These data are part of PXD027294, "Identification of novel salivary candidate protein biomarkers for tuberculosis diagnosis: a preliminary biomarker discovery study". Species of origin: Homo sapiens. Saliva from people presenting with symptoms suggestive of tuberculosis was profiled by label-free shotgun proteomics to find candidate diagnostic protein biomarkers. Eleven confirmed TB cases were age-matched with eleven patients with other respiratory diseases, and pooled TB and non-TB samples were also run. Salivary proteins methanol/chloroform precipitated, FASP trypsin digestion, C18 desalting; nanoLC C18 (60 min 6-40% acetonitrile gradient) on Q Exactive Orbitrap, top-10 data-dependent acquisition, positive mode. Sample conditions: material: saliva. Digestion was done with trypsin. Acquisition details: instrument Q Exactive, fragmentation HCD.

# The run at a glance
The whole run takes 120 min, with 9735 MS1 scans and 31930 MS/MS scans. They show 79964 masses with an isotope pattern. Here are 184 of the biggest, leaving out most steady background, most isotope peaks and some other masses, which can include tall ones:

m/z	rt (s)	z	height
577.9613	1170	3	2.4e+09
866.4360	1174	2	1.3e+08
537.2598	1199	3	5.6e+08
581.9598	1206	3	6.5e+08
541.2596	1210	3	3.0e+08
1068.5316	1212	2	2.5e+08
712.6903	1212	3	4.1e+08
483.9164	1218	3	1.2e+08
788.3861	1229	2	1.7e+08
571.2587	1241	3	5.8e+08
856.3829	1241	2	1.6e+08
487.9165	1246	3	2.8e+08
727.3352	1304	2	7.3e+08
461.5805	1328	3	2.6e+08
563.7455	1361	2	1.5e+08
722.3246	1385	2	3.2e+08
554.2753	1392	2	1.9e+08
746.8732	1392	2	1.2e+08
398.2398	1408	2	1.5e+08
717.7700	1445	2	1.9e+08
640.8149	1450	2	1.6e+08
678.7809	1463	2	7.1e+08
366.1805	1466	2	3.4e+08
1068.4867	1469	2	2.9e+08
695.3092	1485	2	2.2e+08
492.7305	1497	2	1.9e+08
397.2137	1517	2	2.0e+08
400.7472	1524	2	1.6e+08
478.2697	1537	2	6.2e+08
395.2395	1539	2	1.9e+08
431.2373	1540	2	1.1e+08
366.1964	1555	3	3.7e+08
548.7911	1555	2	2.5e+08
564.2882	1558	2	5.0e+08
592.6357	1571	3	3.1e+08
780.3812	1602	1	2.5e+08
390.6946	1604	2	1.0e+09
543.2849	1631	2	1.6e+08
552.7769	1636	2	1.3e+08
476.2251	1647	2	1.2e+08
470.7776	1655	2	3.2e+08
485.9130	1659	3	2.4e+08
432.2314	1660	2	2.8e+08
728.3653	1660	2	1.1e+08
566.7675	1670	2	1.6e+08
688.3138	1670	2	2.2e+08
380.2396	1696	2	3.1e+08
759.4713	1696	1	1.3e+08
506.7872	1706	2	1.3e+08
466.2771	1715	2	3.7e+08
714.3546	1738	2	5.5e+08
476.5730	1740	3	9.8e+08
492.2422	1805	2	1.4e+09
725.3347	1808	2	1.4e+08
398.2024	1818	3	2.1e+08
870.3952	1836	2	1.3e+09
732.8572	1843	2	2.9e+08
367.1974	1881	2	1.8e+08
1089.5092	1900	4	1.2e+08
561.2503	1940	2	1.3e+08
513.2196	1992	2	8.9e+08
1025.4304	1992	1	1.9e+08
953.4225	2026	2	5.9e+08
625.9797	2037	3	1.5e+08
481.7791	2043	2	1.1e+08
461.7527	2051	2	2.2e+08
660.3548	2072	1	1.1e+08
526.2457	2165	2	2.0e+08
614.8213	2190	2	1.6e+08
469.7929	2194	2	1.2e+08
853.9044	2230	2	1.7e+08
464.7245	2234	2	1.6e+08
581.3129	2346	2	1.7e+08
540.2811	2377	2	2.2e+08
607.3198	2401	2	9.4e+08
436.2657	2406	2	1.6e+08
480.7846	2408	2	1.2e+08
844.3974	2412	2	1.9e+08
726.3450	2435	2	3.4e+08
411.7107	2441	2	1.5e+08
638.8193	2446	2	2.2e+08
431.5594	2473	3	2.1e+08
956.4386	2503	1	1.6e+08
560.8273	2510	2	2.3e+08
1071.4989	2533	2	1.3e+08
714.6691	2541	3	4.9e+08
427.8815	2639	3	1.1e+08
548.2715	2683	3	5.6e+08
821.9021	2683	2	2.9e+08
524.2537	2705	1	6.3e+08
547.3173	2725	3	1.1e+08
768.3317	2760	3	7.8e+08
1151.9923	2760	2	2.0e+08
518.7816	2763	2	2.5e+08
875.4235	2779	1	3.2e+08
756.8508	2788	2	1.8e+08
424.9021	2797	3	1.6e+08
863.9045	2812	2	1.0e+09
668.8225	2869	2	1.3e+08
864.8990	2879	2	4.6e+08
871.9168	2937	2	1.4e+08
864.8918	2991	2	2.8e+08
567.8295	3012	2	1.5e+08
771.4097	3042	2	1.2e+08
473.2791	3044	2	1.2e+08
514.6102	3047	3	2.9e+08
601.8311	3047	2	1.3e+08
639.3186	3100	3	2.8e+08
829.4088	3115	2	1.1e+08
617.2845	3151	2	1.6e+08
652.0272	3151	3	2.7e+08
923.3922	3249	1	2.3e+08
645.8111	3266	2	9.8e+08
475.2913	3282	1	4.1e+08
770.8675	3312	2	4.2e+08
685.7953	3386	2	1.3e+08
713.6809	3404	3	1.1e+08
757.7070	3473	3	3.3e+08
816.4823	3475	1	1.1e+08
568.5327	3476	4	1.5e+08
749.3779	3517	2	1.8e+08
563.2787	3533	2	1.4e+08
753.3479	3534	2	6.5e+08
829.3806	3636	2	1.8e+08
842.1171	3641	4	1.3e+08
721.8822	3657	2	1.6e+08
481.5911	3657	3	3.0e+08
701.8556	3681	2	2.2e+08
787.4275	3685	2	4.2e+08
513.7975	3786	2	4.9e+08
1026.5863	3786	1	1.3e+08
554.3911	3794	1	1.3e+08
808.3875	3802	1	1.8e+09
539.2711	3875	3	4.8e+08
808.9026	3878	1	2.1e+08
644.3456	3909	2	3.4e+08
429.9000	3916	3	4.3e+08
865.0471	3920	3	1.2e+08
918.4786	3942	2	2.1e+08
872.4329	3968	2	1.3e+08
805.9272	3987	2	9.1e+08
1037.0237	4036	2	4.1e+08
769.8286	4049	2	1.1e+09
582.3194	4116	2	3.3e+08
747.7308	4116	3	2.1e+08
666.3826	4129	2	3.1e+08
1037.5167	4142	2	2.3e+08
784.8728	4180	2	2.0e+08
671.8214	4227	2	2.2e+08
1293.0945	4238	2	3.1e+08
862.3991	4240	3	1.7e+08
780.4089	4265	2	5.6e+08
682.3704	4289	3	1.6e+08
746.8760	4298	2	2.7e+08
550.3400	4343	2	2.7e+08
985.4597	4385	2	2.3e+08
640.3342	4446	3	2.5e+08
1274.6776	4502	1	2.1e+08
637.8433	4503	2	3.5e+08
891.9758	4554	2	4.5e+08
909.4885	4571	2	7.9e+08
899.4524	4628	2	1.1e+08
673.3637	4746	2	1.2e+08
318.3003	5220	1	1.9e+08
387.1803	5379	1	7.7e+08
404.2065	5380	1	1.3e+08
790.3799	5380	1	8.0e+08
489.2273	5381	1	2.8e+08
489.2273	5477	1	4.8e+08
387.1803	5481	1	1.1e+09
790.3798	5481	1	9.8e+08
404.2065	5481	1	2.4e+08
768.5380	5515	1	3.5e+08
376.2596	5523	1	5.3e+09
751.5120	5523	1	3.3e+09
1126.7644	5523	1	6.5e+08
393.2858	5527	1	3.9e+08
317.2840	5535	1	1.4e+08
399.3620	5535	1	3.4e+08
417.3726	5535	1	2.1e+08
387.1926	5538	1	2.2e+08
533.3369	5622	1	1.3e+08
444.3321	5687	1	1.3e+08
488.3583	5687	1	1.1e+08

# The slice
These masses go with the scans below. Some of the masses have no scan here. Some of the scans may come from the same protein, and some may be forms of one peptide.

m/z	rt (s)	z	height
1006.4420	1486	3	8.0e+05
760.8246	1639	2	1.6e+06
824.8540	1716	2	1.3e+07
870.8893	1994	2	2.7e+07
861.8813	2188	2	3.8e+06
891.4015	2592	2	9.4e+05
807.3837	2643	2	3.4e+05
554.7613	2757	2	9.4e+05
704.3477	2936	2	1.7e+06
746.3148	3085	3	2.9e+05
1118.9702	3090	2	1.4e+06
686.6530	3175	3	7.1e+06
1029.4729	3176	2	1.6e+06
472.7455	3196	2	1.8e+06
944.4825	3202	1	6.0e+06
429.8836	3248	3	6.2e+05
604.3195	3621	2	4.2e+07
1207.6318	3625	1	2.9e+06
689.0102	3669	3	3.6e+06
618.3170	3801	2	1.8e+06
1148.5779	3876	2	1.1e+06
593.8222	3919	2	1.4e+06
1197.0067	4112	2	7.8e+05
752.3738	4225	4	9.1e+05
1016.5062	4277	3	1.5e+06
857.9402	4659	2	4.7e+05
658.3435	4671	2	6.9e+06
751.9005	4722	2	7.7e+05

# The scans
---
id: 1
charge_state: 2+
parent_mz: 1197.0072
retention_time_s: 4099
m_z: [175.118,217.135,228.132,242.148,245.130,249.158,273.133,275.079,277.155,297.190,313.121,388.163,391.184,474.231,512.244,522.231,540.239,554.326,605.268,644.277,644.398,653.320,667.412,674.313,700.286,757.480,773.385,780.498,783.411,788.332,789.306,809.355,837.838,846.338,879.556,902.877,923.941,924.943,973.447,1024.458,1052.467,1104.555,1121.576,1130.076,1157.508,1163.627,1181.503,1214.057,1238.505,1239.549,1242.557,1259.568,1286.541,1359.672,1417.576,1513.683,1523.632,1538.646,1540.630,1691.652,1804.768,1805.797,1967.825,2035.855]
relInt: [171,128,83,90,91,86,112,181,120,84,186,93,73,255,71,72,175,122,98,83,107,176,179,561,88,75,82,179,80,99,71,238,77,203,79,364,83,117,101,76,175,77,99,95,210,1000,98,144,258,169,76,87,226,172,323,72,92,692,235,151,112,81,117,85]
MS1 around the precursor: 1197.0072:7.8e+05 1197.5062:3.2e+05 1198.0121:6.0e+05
Peaks accounted for: 228.13 internal IGG, 313.12 y2, 388.16 internal C(+57.02)NL, 512.24 a5, 522.23 b5-18, 540.24 b5, 653.32 b6, 700.29 b14-18^2, 789.31 b15^2, 837.84 b16-17^2, 846.34 b16^2, 902.88 b17^2, 1024.46 b11-18, 1157.51 b12, 1286.54 b13, 1417.58 b14, 1691.65 b16, 1804.77 b17, 1967.83 b18
Possible sequences:
1. TEATHIGGTSSDEMC(+57.02)NLYIMY - high
Source protein: Peptidyl-glycine alpha-amidating monooxygenase (PAM, P19021)

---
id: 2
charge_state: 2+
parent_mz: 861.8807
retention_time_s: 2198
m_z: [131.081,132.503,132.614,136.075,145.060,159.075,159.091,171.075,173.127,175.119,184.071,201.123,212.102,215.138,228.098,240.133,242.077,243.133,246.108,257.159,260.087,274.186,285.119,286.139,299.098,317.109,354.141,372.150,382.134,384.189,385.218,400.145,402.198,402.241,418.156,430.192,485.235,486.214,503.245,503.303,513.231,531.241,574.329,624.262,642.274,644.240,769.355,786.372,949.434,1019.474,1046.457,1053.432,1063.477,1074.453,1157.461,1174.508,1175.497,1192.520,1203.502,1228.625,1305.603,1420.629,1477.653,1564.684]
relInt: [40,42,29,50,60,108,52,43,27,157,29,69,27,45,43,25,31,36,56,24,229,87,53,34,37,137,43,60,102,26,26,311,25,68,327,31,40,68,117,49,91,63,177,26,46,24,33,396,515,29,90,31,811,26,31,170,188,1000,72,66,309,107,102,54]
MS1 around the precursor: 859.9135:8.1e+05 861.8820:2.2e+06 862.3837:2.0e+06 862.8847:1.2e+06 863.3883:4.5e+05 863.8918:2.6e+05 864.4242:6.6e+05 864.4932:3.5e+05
Peaks accounted for: 131.08 a2, 136.08 Imm-Y, 145.06 internal GS, 159.08 b2, 175.12 y1, 215.14 internal IE-28, 228.10 b3-18, 242.08 internal SGD-18, 243.13 internal IE, 246.11 b3, 257.16 y2-17, 260.09 internal SGD, 274.19 y2, 285.12 b4-18, 286.14 internal GDI, 317.11 internal GSGD, 385.22 y3-17, 400.15 b5-18, 402.24 y3, 418.16 b5, 503.25 a6, 513.23 b6-18, 531.24 b6, 574.33 y5, 642.27 b7-18, 786.37 y7, 949.43 y8, 1046.46 y9-17, 1063.48 y9, 1174.51 y10-18, 1175.50 y10-17, 1192.52 y10, 1305.60 y11, 1420.63 y12, 1477.65 y13, 1564.68 y14
Possible sequences:
1. TGSGDIENYN(-17.03)DATQVR - medium
Source protein: Alpha-amylase 1A (AMY1A, P0DUB6) (or a close relative), if the peptide is right

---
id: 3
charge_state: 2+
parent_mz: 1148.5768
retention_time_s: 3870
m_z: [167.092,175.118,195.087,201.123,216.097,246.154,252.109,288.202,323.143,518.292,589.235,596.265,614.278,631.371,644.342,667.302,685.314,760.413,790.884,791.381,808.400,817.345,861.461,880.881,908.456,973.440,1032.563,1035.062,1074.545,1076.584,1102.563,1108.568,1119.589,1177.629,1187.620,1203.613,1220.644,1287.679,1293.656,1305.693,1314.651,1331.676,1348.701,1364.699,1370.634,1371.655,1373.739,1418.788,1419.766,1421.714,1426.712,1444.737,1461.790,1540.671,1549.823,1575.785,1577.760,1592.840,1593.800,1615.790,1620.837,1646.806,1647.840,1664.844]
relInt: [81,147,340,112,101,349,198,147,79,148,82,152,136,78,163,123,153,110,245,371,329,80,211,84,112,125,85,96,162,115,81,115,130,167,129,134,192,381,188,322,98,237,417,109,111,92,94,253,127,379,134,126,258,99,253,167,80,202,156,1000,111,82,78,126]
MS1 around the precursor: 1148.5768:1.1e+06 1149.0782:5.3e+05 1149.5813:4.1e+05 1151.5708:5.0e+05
Peaks accounted for: nothing assigned
Possible sequences: no peptide assigned

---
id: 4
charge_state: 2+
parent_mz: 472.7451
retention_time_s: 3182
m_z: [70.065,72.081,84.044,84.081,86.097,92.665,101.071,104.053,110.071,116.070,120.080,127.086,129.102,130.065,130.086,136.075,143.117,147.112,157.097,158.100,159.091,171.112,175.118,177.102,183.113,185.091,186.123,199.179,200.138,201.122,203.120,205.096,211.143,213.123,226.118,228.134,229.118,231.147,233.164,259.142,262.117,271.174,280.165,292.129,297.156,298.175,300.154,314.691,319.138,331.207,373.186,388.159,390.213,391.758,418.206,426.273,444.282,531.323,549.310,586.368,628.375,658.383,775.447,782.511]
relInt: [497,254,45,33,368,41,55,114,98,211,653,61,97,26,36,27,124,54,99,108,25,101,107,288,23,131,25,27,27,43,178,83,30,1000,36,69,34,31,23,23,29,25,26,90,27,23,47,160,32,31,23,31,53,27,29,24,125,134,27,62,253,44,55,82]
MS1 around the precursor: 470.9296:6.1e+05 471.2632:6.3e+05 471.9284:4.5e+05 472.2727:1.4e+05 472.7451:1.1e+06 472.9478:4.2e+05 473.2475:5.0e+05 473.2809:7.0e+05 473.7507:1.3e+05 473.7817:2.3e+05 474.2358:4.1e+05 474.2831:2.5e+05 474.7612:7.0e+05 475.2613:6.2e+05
Peaks accounted for: 70.07 Imm-P, 72.08 Imm-V, 84.04 Imm-Q-17, 101.07 Imm-Q, 116.07 y1, 120.08 Imm-F, 129.10 internal GV-28, 157.10 internal GV, 177.10 a2, 185.09 internal SP, 200.14 internal VQ-28, 205.10 b2, 213.12 y2, 228.13 internal VQ, 262.12 b3, 300.15 y3, 319.14 b4, 390.21 a5, 418.21 b5
Possible sequences:
1. GFGGVQVSPP - high
Source protein: Alpha-amylase 1A (AMY1A, P0DUB6) (or a close relative)

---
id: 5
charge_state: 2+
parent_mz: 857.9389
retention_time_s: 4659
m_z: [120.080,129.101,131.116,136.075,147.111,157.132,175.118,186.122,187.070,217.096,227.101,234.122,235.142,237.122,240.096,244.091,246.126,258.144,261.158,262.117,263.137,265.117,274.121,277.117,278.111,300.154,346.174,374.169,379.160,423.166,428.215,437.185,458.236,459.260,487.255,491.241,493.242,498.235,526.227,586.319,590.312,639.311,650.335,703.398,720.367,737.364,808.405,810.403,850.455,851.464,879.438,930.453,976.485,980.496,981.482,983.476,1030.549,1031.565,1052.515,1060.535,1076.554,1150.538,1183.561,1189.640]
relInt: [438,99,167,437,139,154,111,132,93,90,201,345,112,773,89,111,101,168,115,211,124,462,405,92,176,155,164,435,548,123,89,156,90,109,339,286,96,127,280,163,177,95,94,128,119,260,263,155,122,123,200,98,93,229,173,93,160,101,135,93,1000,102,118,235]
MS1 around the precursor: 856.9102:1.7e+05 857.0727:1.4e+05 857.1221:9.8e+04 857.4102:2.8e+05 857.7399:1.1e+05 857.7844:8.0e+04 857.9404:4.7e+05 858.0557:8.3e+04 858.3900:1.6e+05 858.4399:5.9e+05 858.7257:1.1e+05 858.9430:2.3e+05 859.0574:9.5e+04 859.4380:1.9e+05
Peaks accounted for: 120.08 Imm-F, 129.10 y1-18, 136.08 Imm-Y, 147.11 y1, 227.10 internal PE, 234.12 internal NF-28, 237.12 a2, 258.14 y2-17, 261.16 internal FL, 262.12 internal NF, 265.12 b2, 277.12 internal EF, 278.11 internal YN, 374.17 internal PEF, 379.16 b3, 487.26 internal FLPE, 491.24 y4, 498.24 a4, 526.23 b4, 586.32 y10-18^2, 590.31 y5, 639.31 b5, 703.40 y6, 850.46 y7, 851.46 y7 M+1, 1076.55 y9, 1189.64 y10
Possible sequences:
1. TYNFLPEFLVS(+27.99)TQK - low
2. TYNFLPEFLVST(+27.99)QK - very low
Positional isomers that this scan does not fully resolve.
Source protein: Leukocyte elastase inhibitor (SERPINB1, P30740)

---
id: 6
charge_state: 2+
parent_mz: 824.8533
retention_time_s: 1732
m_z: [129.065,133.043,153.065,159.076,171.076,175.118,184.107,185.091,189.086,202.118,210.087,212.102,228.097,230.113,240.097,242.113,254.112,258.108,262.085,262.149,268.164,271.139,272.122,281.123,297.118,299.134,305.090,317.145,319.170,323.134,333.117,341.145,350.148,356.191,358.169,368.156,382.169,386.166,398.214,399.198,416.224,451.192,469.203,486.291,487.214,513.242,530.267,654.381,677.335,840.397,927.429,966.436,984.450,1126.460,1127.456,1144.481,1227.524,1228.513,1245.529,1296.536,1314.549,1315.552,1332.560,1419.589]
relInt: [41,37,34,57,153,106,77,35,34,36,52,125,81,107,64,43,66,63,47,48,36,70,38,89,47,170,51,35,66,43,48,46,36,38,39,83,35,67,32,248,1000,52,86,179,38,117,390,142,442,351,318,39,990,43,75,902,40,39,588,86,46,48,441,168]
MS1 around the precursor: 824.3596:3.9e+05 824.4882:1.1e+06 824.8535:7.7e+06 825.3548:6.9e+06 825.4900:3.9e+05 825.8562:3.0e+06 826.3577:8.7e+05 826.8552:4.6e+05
Peaks accounted for: 129.07 b2, 133.04 Imm-C(cam), 159.08 internal GT, 171.08 internal TS-18, 175.12 y1, 189.09 internal TS, 202.12 a3, 212.10 b3-18, 230.11 b3, 242.11 internal PGS, 262.09 internal TC(+57.02), 262.15 y2, 299.13 b4-18, 305.09 internal C(+57.02)GS, 317.15 b4, 319.17 y3, 386.17 b5-18, 398.21 y4-18, 399.20 y4-17, 416.22 y4, 487.21 b6-18, 513.24 y5-17, 530.27 y5, 677.34 y6, 840.40 y7, 927.43 y8, 966.44 y9-18, 984.45 y9, 1126.46 y10-18, 1127.46 y10-17, 1144.48 y10, 1227.52 y11-18, 1245.53 y11, 1314.55 y12-18, 1315.55 y12-18 M+1, 1332.56 y12, 1419.59 y13
Possible sequences:
1. AGTSSTC(+57.02)GSYFNPGSR - high
Source protein: Alpha-amylase 1A (AMY1A, P0DUB6) (or a close relative)

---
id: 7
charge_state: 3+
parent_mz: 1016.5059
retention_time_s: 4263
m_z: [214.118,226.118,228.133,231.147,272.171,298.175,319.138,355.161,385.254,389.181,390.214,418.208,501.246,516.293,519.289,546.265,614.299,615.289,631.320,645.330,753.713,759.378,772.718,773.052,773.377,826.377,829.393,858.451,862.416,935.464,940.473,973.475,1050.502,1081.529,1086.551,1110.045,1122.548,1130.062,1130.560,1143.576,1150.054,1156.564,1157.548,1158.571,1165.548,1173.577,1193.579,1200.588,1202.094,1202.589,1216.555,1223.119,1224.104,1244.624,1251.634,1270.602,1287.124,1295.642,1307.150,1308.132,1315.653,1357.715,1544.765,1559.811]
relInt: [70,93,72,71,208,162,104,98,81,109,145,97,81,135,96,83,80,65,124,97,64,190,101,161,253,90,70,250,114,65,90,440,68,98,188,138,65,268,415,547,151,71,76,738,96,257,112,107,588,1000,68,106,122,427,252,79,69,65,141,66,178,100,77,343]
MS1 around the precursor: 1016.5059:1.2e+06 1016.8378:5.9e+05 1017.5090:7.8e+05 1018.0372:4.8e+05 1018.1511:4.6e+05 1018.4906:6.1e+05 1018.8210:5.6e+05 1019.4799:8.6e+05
Peaks accounted for: 214.12 internal GGV, 319.14 b4, 390.21 a5, 418.21 b5, 546.27 b6, 645.33 b7, 773.38 y5, 1110.05 y17^2, 1150.05 y18-17^2, 1156.56 y8-17, 1158.57 y18^2, 1173.58 y8, 1193.58 y19-17^2, 1202.09 y19^2, 1202.59 y19^2 M+1, 1251.63 y20^2, 1270.60 y9-17, 1307.15 y21-17^2, 1315.65 y21^2
Possible sequences:
1. GFGGVQVSPPNENVAIH(+57.02)NPFRPWWER - very low
2. GFGGVQVSPPNE(+57.02)NVAIHNPFRPWWER - very low
Positional isomers that this scan does not fully resolve.
Source protein: Alpha-amylase 1A (AMY1A, P0DUB6) (or a close relative), if the peptide is right

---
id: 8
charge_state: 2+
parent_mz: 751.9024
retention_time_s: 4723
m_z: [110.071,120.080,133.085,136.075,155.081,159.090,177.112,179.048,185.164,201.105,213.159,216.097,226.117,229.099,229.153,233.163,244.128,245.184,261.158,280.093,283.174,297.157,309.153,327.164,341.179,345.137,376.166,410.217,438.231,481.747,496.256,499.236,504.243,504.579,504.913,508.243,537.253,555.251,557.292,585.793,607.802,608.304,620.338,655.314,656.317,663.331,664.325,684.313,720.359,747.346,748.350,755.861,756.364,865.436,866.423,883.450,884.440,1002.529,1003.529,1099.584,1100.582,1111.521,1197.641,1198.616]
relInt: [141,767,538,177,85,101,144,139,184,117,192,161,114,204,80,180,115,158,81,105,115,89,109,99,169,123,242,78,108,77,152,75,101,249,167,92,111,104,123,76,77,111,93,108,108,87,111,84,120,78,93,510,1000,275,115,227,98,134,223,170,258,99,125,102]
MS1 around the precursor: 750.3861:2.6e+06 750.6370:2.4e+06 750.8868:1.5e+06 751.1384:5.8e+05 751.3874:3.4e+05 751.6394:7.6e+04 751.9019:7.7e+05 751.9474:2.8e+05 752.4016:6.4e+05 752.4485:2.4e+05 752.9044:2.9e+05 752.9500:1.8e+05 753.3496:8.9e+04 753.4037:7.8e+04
Peaks accounted for: 120.08 Imm-F, 185.16 a2, 213.16 b2, 226.12 internal PAG, 245.18 y2, 327.16 internal PAGT, 345.14 internal SQE, 376.17 internal PMF, 557.29 b5, 620.34 y5, 865.44 b9-18, 866.42 b9-17, 883.45 b9, 1111.52 b11
Possible sequences:
1. IVSQEPAGTPMFLL - medium
Source protein: Desmoglein-3 (DSG3, P32926), if the peptide is right

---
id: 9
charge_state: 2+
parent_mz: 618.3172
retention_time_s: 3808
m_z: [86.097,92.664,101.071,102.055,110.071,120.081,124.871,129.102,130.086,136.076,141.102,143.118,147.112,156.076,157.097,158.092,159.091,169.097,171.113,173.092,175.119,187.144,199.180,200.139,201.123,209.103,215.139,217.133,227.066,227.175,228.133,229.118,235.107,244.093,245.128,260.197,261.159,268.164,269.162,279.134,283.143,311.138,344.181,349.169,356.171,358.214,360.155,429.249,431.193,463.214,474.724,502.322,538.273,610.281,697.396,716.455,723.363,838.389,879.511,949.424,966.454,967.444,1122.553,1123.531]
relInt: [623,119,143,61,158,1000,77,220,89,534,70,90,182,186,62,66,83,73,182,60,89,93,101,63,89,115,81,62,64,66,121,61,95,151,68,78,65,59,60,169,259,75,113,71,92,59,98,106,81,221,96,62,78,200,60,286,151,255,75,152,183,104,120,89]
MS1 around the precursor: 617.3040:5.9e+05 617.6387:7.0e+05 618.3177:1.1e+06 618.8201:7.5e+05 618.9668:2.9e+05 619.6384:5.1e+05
Peaks accounted for: 86.10 Imm-L/I, 101.07 Imm-Q, 120.08 Imm-F, 129.10 y1-18, 130.09 y1-17, 143.12 a2, 147.11 y1, 157.10 internal GV, 171.11 b2, 200.14 internal VQ-28, 201.12 internal DL-28, 228.13 internal VQ, 229.12 internal DL, 244.09 internal QD, 261.16 internal LF, 349.17 y3, 463.21 y4, 474.72 y8-18^2, 610.28 y5, 723.36 y6, 838.39 y7, 949.42 y8-17, 966.45 y8, 1122.55 y10
Possible sequences:
1. LGVQDLFNSS(+27.99)K - low
2. LGVQDLFNS(+27.99)SK - low
Positional isomers that this scan does not fully resolve.
Source protein: Leukocyte elastase inhibitor (SERPINB1, P30740)

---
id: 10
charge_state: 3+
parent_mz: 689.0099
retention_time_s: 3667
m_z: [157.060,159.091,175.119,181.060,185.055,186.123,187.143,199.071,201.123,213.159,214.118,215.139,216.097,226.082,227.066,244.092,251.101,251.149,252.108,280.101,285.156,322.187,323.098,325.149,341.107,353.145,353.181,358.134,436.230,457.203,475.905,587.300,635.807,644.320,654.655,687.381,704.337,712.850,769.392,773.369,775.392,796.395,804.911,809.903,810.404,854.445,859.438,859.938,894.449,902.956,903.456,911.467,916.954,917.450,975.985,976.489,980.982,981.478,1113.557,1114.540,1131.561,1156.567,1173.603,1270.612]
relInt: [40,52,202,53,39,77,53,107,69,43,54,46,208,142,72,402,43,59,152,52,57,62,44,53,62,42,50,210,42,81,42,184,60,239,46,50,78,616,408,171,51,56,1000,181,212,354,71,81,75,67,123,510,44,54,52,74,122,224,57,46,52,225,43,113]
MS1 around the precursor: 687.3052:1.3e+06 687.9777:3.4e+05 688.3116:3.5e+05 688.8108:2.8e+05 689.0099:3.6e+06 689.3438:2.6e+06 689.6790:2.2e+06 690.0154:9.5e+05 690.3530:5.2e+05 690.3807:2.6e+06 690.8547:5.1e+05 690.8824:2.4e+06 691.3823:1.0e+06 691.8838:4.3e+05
Peaks accounted for: 159.09 Imm-W, 175.12 y1, 186.12 internal NV-28, 214.12 internal NV, 216.10 a2, 226.08 b2-18, 227.07 b2-17, 244.09 b2, 251.15 internal IH, 252.11 internal HN, 285.16 internal NVA, 322.19 internal AIH, 341.11 b3-17, 358.13 b3, 436.23 internal AIHN, 457.20 b4, 587.30 y8^2, 635.81 y9-17^2, 644.32 y9^2, 704.34 y10-17^2, 712.85 y10^2, 769.39 y11^2, 773.37 y5, 796.40 y12-17^2, 804.91 y12^2, 854.45 y13^2, 902.96 y14-17^2, 903.46 y14-17^2 M+1, 911.47 y14^2, 975.99 y15^2, 976.49 y15^2 M+1, 1156.57 y8-17, 1270.61 y9-17
Possible sequences:
1. NENVAIHNPFRPWWER - high
Source protein: Alpha-amylase 1A (AMY1A, P0DUB6) (or a close relative)

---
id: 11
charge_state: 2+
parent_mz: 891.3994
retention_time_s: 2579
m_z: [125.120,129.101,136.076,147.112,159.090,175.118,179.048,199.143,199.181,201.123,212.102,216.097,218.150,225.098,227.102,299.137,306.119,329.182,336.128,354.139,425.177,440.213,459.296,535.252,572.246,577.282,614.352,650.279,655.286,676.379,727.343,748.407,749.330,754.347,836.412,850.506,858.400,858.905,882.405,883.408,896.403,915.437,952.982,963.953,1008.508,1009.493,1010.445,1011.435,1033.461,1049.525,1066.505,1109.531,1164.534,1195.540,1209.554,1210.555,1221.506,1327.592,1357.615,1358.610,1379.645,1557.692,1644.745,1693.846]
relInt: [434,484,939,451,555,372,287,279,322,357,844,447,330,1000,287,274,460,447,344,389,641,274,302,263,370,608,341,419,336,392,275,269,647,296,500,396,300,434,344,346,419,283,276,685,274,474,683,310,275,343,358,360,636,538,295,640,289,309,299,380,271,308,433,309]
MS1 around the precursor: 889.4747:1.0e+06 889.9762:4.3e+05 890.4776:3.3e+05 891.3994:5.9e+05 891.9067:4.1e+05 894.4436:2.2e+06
Peaks accounted for: 129.10 y1-18, 147.11 y1, 201.12 y2-17, 218.15 y2, 225.10 b2, 329.18 y3-18, 336.13 b3-18, 354.14 b3, 425.18 b4, 572.25 b5, 577.28 y5, 655.29 b6-18, 749.33 y7, 754.35 b7-18, 882.41 parent-18^2, 896.40 y8, 1010.45 y9, 1033.46 b9, 1109.53 y10, 1210.56 y11, 1357.62 y12, 1358.61 y12 M+1, 1557.69 y14, 1644.75 y15
Possible sequences:
1. HSEAFTVNFGDTEEAK - high
Source protein: Alpha-1-antitrypsin (SERPINA1, P01009)

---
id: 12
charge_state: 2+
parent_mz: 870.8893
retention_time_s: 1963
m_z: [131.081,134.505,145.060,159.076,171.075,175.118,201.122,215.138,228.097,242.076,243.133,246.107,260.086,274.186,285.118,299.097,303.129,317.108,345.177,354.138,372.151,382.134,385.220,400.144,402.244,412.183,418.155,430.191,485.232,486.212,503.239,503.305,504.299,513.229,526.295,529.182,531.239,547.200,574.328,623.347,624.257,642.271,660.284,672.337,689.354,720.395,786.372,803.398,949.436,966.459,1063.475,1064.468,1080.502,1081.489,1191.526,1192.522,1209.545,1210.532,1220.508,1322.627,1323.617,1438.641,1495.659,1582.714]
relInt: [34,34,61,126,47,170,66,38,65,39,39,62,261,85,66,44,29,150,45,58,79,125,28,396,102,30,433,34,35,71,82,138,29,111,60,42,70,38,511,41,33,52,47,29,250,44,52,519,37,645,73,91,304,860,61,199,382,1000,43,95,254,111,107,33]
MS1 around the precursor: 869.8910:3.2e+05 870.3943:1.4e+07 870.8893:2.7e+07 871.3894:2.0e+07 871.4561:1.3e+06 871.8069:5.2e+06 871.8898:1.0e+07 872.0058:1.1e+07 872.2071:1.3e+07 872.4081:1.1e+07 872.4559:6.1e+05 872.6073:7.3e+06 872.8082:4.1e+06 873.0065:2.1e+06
Peaks accounted for: 131.08 a2, 145.06 internal GS, 159.08 b2, 175.12 y1, 215.14 internal IE-28, 228.10 b3-18, 242.08 internal SGD-18, 243.13 internal IE, 246.11 b3, 260.09 internal SGD, 274.19 y2, 285.12 b4-18, 303.13 b4, 317.11 internal GSGD, 385.22 y3-17, 400.14 b5-18, 402.24 y3, 418.16 b5, 513.23 b6-18, 531.24 b6, 574.33 y5, 642.27 b7-18, 660.28 b7, 689.35 y6, 786.37 y7-17, 803.40 y7, 949.44 y8-17, 966.46 y8, 1063.48 y9-18, 1064.47 y9-17, 1081.49 y9, 1192.52 y10-18, 1210.53 y10, 1323.62 y11, 1438.64 y12, 1495.66 y13
Possible sequences:
1. TGSGDIEN(+0.98)YNDATQVR - high
Source protein: Alpha-amylase 1A (AMY1A, P0DUB6) (or a close relative)

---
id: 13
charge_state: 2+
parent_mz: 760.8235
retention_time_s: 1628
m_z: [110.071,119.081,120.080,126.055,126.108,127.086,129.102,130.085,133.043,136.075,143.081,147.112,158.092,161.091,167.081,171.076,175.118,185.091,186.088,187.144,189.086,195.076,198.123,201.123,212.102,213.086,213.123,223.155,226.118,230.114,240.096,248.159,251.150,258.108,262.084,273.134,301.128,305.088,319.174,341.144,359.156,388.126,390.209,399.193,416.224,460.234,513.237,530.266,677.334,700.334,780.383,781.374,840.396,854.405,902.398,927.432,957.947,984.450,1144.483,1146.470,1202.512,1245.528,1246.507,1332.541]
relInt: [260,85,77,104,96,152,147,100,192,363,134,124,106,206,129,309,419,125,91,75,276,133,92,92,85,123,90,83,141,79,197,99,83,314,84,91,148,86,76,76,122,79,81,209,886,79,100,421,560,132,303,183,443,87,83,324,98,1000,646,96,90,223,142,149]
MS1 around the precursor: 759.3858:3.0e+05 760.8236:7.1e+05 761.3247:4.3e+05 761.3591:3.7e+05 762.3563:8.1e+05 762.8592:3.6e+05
Relative to scan 6, the neutral mass is about 128.06 Da lighter. The peaks in common include that scan's y4, y5, y6, y7, y8, y9, y10 and y11. Moved by the same mass: that scan's b4 to 189.09 (b2 here).
Peaks accounted for: 120.08 Imm-F, 133.04 Imm-C(cam), 136.08 Imm-Y, 158.09 y1-17, 161.09 a2, 171.08 b2-18, 175.12 y1, 189.09 b2, 212.10 internal NP, 258.11 b3-18, 262.08 internal TC(+57.02), 305.09 internal C(+57.02)GS, 319.17 y3, 359.16 b4-18, 399.19 y4-17, 416.22 y4, 513.24 y5-17, 530.27 y5, 677.33 y6, 840.40 y7, 927.43 y8, 984.45 y9, 1144.48 y10, 1245.53 y11
Possible sequences:
1. TSSTC(+57.02)GSYFNPGSR - high
Source protein: Alpha-amylase 1A (AMY1A, P0DUB6) (or a close relative)

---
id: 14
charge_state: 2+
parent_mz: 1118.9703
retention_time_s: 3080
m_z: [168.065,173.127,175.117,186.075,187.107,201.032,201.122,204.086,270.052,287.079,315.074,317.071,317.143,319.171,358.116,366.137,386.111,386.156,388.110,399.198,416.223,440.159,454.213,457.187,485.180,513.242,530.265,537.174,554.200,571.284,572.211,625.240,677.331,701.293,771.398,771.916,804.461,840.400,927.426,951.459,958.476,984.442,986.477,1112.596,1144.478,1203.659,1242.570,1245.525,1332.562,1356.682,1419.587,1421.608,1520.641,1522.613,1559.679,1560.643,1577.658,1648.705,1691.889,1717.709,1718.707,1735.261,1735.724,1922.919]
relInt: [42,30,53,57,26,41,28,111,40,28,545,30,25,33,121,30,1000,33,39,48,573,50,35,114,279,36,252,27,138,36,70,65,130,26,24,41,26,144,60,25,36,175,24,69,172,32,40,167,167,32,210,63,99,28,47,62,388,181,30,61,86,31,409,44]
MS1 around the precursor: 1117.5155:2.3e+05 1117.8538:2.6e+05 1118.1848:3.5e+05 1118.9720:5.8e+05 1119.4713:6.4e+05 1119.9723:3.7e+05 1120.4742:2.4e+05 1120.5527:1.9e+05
Compared with scan 6, the neutral mass is about 588.23 Da heavier. The peaks in common include scan 6's y6, y7, y8, y9, y10, y11, y12 and y13.
Peaks accounted for: 175.12 y1, 187.11 internal VS, 315.07 b3-17, 317.14 internal SAGT, 319.17 y3, 386.11 b4-17, 399.20 y4-17, 416.22 y4, 485.18 b5-17, 513.24 y5-17, 530.27 y5, 572.21 b6-17, 677.33 y6, 701.29 y13-18^2, 840.40 y7, 927.43 y8, 984.44 y9, 1144.48 y10, 1245.53 y11, 1332.56 y12, 1419.59 y13, 1520.64 y14, 1560.64 y15-17, 1577.66 y15, 1648.71 y16, 1717.71 y17-18, 1718.71 y17-17, 1735.72 y17
Possible sequences:
1. C(+57.02)GNAVSAGTSSTC(+57.02)GSYFNPGSR - high
Source protein: Alpha-amylase 1A (AMY1A, P0DUB6) (or a close relative)

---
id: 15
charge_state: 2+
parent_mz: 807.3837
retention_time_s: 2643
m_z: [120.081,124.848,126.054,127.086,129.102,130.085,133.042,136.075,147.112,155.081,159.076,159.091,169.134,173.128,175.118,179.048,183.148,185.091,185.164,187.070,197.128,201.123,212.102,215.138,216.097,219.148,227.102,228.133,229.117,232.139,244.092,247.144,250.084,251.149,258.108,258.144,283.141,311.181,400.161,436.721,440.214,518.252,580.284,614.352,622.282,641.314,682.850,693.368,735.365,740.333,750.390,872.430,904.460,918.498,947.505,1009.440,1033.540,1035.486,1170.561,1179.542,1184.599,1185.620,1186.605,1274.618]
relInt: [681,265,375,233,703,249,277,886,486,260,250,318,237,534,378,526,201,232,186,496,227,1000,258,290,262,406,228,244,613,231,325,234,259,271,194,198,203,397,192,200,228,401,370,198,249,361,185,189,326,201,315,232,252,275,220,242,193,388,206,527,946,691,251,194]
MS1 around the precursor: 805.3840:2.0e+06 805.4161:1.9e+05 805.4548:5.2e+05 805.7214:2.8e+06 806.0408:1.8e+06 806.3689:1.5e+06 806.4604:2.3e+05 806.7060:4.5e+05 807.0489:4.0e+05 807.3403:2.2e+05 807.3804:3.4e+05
Peaks accounted for: 136.08 Imm-Y, 159.08 a2, 187.07 b2, 258.11 b3, 641.31 y13-18^2, 740.33 b8, 1009.44 b11, 1179.54 b13, 1184.60 y12
Possible sequences:
1. GEAGDPGRPGDLGPVGY - medium
Source protein: Collagen alpha-1(VI) chain (COL6A1, P12109), if the peptide is right

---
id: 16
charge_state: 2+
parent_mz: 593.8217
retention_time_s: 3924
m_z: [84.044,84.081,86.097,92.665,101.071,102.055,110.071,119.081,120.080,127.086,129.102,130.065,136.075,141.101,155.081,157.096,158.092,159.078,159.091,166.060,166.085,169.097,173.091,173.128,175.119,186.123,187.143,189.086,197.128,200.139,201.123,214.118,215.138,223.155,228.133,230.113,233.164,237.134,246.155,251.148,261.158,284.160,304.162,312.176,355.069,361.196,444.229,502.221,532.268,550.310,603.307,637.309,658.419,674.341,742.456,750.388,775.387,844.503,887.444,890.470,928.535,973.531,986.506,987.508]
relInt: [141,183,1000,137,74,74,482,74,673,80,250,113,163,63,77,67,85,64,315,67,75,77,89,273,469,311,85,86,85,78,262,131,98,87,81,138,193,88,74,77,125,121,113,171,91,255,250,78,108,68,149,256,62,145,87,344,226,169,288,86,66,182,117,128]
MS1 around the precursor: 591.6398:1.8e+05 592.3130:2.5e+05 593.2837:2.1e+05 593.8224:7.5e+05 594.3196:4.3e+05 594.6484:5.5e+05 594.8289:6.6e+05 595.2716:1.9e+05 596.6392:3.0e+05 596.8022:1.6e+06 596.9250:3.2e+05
Peaks accounted for: 84.04 Imm-E-18, 86.10 Imm-L/I, 102.06 Imm-E, 110.07 Imm-H, 120.08 Imm-F, 158.09 y1-17, 159.09 Imm-W, 173.13 a2, 175.12 y1, 201.12 b2, 223.16 internal HL-28, 233.16 internal LF-28, 237.13 internal VH, 251.15 internal HL, 261.16 internal LF, 361.20 y2, 444.23 y6^2, 550.31 y8^2, 637.31 y4, 750.39 y5, 887.44 y6, 986.51 y7, 987.51 y7 M+1
Possible sequences:
1. SIVHLFEWR - high
Source protein: Alpha-amylase 1A (AMY1A, P0DUB6) (or a close relative)

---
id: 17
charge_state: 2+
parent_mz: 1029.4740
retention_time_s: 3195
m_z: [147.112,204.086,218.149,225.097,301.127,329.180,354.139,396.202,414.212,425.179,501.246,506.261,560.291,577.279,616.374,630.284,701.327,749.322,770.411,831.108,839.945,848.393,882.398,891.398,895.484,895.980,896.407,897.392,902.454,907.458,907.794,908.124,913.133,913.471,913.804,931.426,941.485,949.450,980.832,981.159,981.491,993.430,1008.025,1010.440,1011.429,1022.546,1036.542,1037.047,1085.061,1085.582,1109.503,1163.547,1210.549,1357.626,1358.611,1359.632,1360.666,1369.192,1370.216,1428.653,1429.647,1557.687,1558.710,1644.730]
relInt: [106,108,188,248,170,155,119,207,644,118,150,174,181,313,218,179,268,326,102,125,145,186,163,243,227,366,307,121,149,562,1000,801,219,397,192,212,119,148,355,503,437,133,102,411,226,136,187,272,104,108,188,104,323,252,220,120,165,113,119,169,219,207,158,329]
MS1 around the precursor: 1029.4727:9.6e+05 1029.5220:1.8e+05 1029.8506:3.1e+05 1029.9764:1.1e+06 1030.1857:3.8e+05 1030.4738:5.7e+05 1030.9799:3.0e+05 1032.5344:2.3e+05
Compared with scan 11, the neutral mass is about 276.15 Da heavier. Shared peaks include scan 11's y5, y7, y8, y9, y11, y12, y14 and y15. Moved by the same mass: that scan's b2 to 501.25 (b4 here), b3 to 630.28 (b5 here), b4 to 701.33 (b6 here), b5 to 848.39 (b7 here).
Peaks accounted for: 147.11 y1, 218.15 y2, 329.18 y3-18, 354.14 internal HSE, 396.20 b3-18, 414.21 b3, 425.18 internal HSEA, 501.25 b4, 577.28 y5, 630.28 b5, 701.33 b6, 749.32 y7, 848.39 b7, 882.40 y16-18^2, 891.40 y16^2, 896.41 y8, 931.43 b8-18, 949.45 b8, 1010.44 y9, 1109.50 y10, 1210.55 y11, 1357.63 y12, 1428.65 y13, 1429.65 y13 M+1, 1557.69 y14, 1644.73 y15
Possible sequences:
1. LYHSEAFTVNFGDTEEAK - high
Source protein: Alpha-1-antitrypsin (SERPINA1, P01009)

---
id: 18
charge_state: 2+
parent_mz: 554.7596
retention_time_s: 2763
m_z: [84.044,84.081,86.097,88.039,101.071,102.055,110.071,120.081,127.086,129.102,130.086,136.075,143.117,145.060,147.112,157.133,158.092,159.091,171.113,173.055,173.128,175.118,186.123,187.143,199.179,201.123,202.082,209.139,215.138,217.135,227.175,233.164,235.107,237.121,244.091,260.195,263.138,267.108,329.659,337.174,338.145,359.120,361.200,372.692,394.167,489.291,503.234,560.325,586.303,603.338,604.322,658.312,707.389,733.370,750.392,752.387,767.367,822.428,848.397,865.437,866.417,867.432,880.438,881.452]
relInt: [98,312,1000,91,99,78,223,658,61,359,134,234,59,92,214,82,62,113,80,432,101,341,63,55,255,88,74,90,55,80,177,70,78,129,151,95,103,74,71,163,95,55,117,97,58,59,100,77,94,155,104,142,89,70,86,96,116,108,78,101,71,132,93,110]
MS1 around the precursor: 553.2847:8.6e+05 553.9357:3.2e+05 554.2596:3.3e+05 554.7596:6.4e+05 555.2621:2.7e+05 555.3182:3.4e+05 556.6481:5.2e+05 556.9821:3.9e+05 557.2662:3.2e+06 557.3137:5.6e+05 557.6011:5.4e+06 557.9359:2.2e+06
Peaks accounted for: 88.04 a1, 120.08 Imm-F, 145.06 a2, 158.09 y1-17, 159.09 Imm-W, 173.06 b2, 175.12 y1, 244.09 b3, 359.12 b4, 361.20 y2, 586.30 y4-17, 603.34 y4, 733.37 y5-17, 750.39 y5, 848.40 y6-17, 865.44 y6
Possible sequences:
1. DGADFAK(+43.01)WR - medium
Source protein: Fructose-bisphosphate aldolase A (ALDOA, P04075) (or a close relative), if the peptide is right

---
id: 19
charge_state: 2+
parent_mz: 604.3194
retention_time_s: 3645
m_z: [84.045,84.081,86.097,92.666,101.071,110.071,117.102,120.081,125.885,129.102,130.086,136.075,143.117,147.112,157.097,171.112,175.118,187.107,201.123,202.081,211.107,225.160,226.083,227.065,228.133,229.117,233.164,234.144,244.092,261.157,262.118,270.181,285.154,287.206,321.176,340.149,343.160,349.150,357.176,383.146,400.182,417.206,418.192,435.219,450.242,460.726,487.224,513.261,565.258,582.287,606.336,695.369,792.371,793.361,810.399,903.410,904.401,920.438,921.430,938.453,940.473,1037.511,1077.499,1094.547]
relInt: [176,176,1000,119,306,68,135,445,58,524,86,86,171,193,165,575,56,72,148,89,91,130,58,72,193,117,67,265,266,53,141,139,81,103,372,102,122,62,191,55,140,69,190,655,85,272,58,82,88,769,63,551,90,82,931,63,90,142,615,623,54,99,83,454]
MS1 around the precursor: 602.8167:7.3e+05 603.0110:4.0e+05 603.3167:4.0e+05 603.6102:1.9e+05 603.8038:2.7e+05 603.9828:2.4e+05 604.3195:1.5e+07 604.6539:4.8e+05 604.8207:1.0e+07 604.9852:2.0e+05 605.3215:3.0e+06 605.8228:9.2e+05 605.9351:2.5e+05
Peaks accounted for: 84.05 Imm-Q-17, 84.08 Imm-K-17, 86.10 Imm-L/I, 101.07 Imm-Q, 120.08 Imm-F, 129.10 y1-18, 130.09 y1-17, 143.12 a2, 147.11 y1, 157.10 internal GV, 171.11 b2, 201.12 internal DL-28, 202.08 internal NS, 228.13 internal VQ, 229.12 internal DL, 233.16 internal LF-28, 234.14 y2, 244.09 internal QD, 261.16 internal LF, 262.12 internal FN, 270.18 b3, 285.15 internal GVQ, 321.18 y3, 343.16 internal VQD, 349.15 internal FNS, 357.18 internal QDL, 400.18 internal GVQD, 417.21 y4-18, 418.19 y4-17, 435.22 y4, 460.73 y8-18^2, 513.26 b5, 565.26 y5-17, 582.29 y5, 695.37 y6, 810.40 y7, 920.44 y8-18, 921.43 y8-17, 938.45 y8, 1094.55 y10
Possible sequences:
1. LGVQDLFNSSK - high
Source protein: Leukocyte elastase inhibitor (SERPINB1, P30740)

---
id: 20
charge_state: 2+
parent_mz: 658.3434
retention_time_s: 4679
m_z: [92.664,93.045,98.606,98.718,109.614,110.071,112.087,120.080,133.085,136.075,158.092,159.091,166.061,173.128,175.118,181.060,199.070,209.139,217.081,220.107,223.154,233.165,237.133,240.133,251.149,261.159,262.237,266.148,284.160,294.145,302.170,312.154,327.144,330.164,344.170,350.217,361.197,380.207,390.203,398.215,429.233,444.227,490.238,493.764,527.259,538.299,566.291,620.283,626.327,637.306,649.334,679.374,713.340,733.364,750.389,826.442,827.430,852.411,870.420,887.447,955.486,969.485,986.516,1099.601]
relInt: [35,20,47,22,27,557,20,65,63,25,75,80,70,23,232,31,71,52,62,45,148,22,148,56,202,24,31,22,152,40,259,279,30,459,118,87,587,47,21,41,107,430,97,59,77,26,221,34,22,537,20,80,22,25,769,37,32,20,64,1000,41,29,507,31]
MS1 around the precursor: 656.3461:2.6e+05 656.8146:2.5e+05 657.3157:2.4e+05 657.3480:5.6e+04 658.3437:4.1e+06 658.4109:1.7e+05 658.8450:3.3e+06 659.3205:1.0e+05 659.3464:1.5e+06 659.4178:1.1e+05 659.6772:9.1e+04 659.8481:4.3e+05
Compared with scan 16, this peptide measures about 129.04 Da heavier. The peaks in common include that scan's y1, y2, y4, y5, y6, y6^2 and y7. Moved by the same mass: scan 16's b2 to 330.16 (b3 here).
Peaks accounted for: 110.07 Imm-H, 112.09 Imm-R-17, 120.08 Imm-F, 158.09 y1-17, 159.09 Imm-W, 175.12 y1, 199.07 b2-18, 209.14 internal VH-28, 217.08 b2, 223.15 internal HL-28, 233.17 internal LF-28, 237.13 internal VH, 251.15 internal HL, 261.16 internal LF, 302.17 a3, 312.15 b3-18, 330.16 b3, 344.17 y2-17, 350.22 internal IVH, 361.20 y2, 390.20 internal LFE, 398.22 internal HLF, 429.23 b4, 444.23 y6^2, 490.24 y3, 493.76 y7^2, 527.26 internal HLFE, 538.30 a5, 566.29 b5, 620.28 y4-17, 637.31 y4, 649.33 parent-18^2, 679.37 b6, 733.36 y5-17, 750.39 y5, 826.44 b7, 870.42 y6-17, 887.45 y6, 955.49 b8, 969.49 y7-17, 986.52 y7, 1099.60 y8
Possible sequences:
1. (+27.99)-TSIVHLFEWR - low
2. TS(+27.99)IVHLFEWR - very low
3. T(+27.99)SIVHLFEWR - very low
Positional isomers that this scan does not fully resolve.
Source protein: Alpha-amylase 1A (AMY1A, P0DUB6) (or a close relative)

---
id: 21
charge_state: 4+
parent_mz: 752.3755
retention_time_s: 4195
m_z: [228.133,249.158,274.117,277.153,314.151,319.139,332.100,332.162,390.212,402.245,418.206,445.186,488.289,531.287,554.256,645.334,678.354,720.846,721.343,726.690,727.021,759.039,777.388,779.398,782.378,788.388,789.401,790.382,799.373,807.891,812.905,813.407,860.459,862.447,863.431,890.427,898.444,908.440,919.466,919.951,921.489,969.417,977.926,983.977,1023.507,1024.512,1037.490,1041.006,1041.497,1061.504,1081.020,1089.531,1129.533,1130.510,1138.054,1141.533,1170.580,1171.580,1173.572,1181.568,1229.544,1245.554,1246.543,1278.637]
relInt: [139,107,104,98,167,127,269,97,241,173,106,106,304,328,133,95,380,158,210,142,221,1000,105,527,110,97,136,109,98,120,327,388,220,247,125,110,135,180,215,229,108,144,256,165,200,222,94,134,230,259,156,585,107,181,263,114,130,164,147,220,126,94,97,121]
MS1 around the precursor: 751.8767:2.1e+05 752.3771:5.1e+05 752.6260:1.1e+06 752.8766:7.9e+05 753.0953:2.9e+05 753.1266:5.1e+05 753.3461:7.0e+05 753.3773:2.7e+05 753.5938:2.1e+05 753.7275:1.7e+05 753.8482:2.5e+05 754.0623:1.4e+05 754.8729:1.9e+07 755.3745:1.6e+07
Peaks accounted for: 319.14 b4, 390.21 a5, 418.21 b5, 554.26 internal PNENV, 645.33 b7, 720.85 y10^2, 721.34 y10^2 M+1, 726.69 y17^3, 727.02 y17^3 M+1, 759.04 y18^3, 777.39 y11^2, 812.91 y12^2, 813.41 y12^2 M+1, 862.45 y13^2, 919.47 y14^2, 983.98 y15^2, 1041.01 y16^2, 1081.02 y17-17^2, 1089.53 y17^2, 1129.53 y18-17^2, 1138.05 y18^2, 1171.58 y8-18, 1181.57 y19^2
Possible sequences:
1. GFGGVQVSPPNENVAIHNPFRPW(+15.99)WER - very low
2. GFGGVQVSPPNENVAIHNPFRPWW(+15.99)ER - very low
Positional isomers that this scan does not fully resolve.
Source protein: Alpha-amylase 1A (AMY1A, P0DUB6) (or a close relative), if the peptide is right

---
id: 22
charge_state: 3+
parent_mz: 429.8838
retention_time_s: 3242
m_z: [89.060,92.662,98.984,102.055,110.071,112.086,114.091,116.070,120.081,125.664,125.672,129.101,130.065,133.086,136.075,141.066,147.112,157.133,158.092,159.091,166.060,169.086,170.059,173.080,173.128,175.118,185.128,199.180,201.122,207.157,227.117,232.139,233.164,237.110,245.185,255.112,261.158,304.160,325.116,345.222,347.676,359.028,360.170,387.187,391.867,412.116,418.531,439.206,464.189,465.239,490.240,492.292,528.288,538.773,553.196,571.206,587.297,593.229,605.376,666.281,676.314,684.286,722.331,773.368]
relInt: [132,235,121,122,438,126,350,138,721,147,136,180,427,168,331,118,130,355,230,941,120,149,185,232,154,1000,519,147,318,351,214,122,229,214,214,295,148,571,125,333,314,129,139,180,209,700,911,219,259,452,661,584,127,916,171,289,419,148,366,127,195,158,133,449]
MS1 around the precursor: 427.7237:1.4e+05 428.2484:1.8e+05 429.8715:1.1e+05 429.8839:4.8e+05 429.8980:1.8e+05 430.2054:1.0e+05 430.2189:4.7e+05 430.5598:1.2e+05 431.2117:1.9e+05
Compared with scan 10, this peptide measures about 777.38 Da lighter. The peaks in common include scan 10's y1, y5 and y8^2.
Peaks accounted for: 102.06 Imm-E, 112.09 Imm-R-17, 120.08 Imm-F, 158.09 y1-17, 159.09 Imm-W, 175.12 y1, 237.11 y3-17^2, 304.16 y2, 387.19 y5^2, 391.87 y8^3, 465.24 y6^2, 490.24 y3, 538.77 y7^2, 587.30 y8^2, 676.31 y4, 773.37 y5
Possible sequences:
1. NPFRPWWER - high
Source protein: Alpha-amylase 1A (AMY1A, P0DUB6) (or a close relative)

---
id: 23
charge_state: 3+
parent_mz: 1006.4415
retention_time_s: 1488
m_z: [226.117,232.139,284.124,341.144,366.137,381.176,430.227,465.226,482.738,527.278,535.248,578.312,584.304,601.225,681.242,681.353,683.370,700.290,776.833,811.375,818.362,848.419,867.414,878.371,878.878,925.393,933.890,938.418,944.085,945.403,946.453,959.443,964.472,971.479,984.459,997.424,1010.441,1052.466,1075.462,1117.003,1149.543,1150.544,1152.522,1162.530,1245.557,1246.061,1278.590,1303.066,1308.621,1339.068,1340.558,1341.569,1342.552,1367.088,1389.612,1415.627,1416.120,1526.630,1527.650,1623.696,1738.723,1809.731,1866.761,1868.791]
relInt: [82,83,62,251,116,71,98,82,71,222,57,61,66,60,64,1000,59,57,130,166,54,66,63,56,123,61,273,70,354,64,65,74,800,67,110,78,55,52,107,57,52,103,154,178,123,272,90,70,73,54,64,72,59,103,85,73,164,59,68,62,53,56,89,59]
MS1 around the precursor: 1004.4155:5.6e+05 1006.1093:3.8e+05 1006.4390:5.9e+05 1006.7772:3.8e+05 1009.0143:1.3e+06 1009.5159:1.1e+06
Peaks accounted for: 226.12 internal QP, 284.12 b3, 341.14 b4, 381.18 internal PGEP, 430.23 y4, 482.74 y10^2, 527.28 y5, 535.25 internal PGEPGP, 584.30 y6, 681.35 y7, 867.41 y9, 925.39 b21-18^2, 944.09 y31^3, 946.45 y10-18, 964.47 y10, 997.42 b11, 1010.44 y22^2, 1075.46 b24^2, 1117.00 y24^2, 1149.54 y12, 1150.54 y12 M+1, 1152.52 y25^2, 1245.56 y27^2, 1246.06 y27^2 M+1, 1278.59 y13, 1303.07 y28^2, 1342.55 b30^2, 1367.09 y30^2, 1415.63 y31^2, 1416.12 y31^2 M+1, 1623.70 b19, 1738.72 b20
Possible sequences:
1. GEPGADGEAGRPGSSGPSGDEGQPGEPGPPGEK selected as M+1 - high
Source protein: Collagen alpha-1(VI) chain (COL6A1, P12109)

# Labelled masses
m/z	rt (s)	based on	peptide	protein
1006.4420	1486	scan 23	GEPGADGEAGRPGSSGPSGDEGQPGEPGPPGEK selected as M+1	COL6A1
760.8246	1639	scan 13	TSSTC(+57.02)GSYFNPGSR	AMY1A (or a close relative)
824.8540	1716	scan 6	AGTSSTC(+57.02)GSYFNPGSR	AMY1A (or a close relative)
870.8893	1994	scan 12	TGSGDIEN(+0.98)YNDATQVR	AMY1A (or a close relative)
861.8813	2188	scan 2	TGSGDIENYN(-17.03)DATQVR (uncertain)	AMY1A (or a close relative), if the peptide is right
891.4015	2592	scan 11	HSEAFTVNFGDTEEAK	SERPINA1
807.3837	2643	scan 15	GEAGDPGRPGDLGPVGY (uncertain)	COL6A1, if the peptide is right
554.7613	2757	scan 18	DGADFAK(+43.01)WR (uncertain)	ALDOA (or a close relative), if the peptide is right
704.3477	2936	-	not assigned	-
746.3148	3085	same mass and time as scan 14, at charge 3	C(+57.02)GNAVSAGTSSTC(+57.02)GSYFNPGSR	AMY1A (or a close relative)
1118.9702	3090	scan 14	C(+57.02)GNAVSAGTSSTC(+57.02)GSYFNPGSR	AMY1A (or a close relative)
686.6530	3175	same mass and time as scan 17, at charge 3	LYHSEAFTVNFGDTEEAK	SERPINA1
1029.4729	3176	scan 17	LYHSEAFTVNFGDTEEAK	SERPINA1
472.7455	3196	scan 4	GFGGVQVSPP	AMY1A (or a close relative)
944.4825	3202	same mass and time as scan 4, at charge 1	GFGGVQVSPP	AMY1A (or a close relative)
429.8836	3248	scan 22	NPFRPWWER	AMY1A (or a close relative)
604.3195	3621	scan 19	LGVQDLFNSSK	SERPINB1
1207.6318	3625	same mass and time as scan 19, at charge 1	LGVQDLFNSSK	SERPINB1
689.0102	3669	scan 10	NENVAIHNPFRPWWER	AMY1A (or a close relative)
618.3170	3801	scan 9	LGVQDLFNSS(+27.99)K (site uncertain)	SERPINB1
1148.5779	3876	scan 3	not assigned	-
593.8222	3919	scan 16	SIVHLFEWR	AMY1A (or a close relative)
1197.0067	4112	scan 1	TEATHIGGTSSDEMC(+57.02)NLYIMY	PAM
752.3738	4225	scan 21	GFGGVQVSPPNENVAIHNPFRPW(+15.99)WER (only a guess)	AMY1A (or a close relative), if the peptide is right
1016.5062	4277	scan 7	GFGGVQVSPPNENVAIH(+57.02)NPFRPWWER (only a guess)	AMY1A (or a close relative), if the peptide is right
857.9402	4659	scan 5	TYNFLPEFLVS(+27.99)TQK (site uncertain)	SERPINB1
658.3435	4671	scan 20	(+27.99)-TSIVHLFEWR (site uncertain)	AMY1A (or a close relative)
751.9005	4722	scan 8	IVSQEPAGTPMFLL (uncertain)	DSG3, if the peptide is right

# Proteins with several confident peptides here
- Scans 4, 6, 10, 12, 13, 14, 16, 20 and 22: 9 peptides of Alpha-amylase 1A (AMY1A, P0DUB6). These scans cover residues 26-35, 51-76, 118-139 and 158-173 of its 511 residues. Each could also come from a close relative. Scans 2, 7 and 21 may belong here too.
- Scans 5, 9 and 19: 2 peptides of Leukocyte elastase inhibitor (SERPINB1, P30740). These scans cover residues 97-110 and 291-301 of its 379 residues.
- Scans 11 and 17: 2 peptides of Alpha-1-antitrypsin (SERPINA1, P01009). These scans cover residues 161-178 of its 418 residues.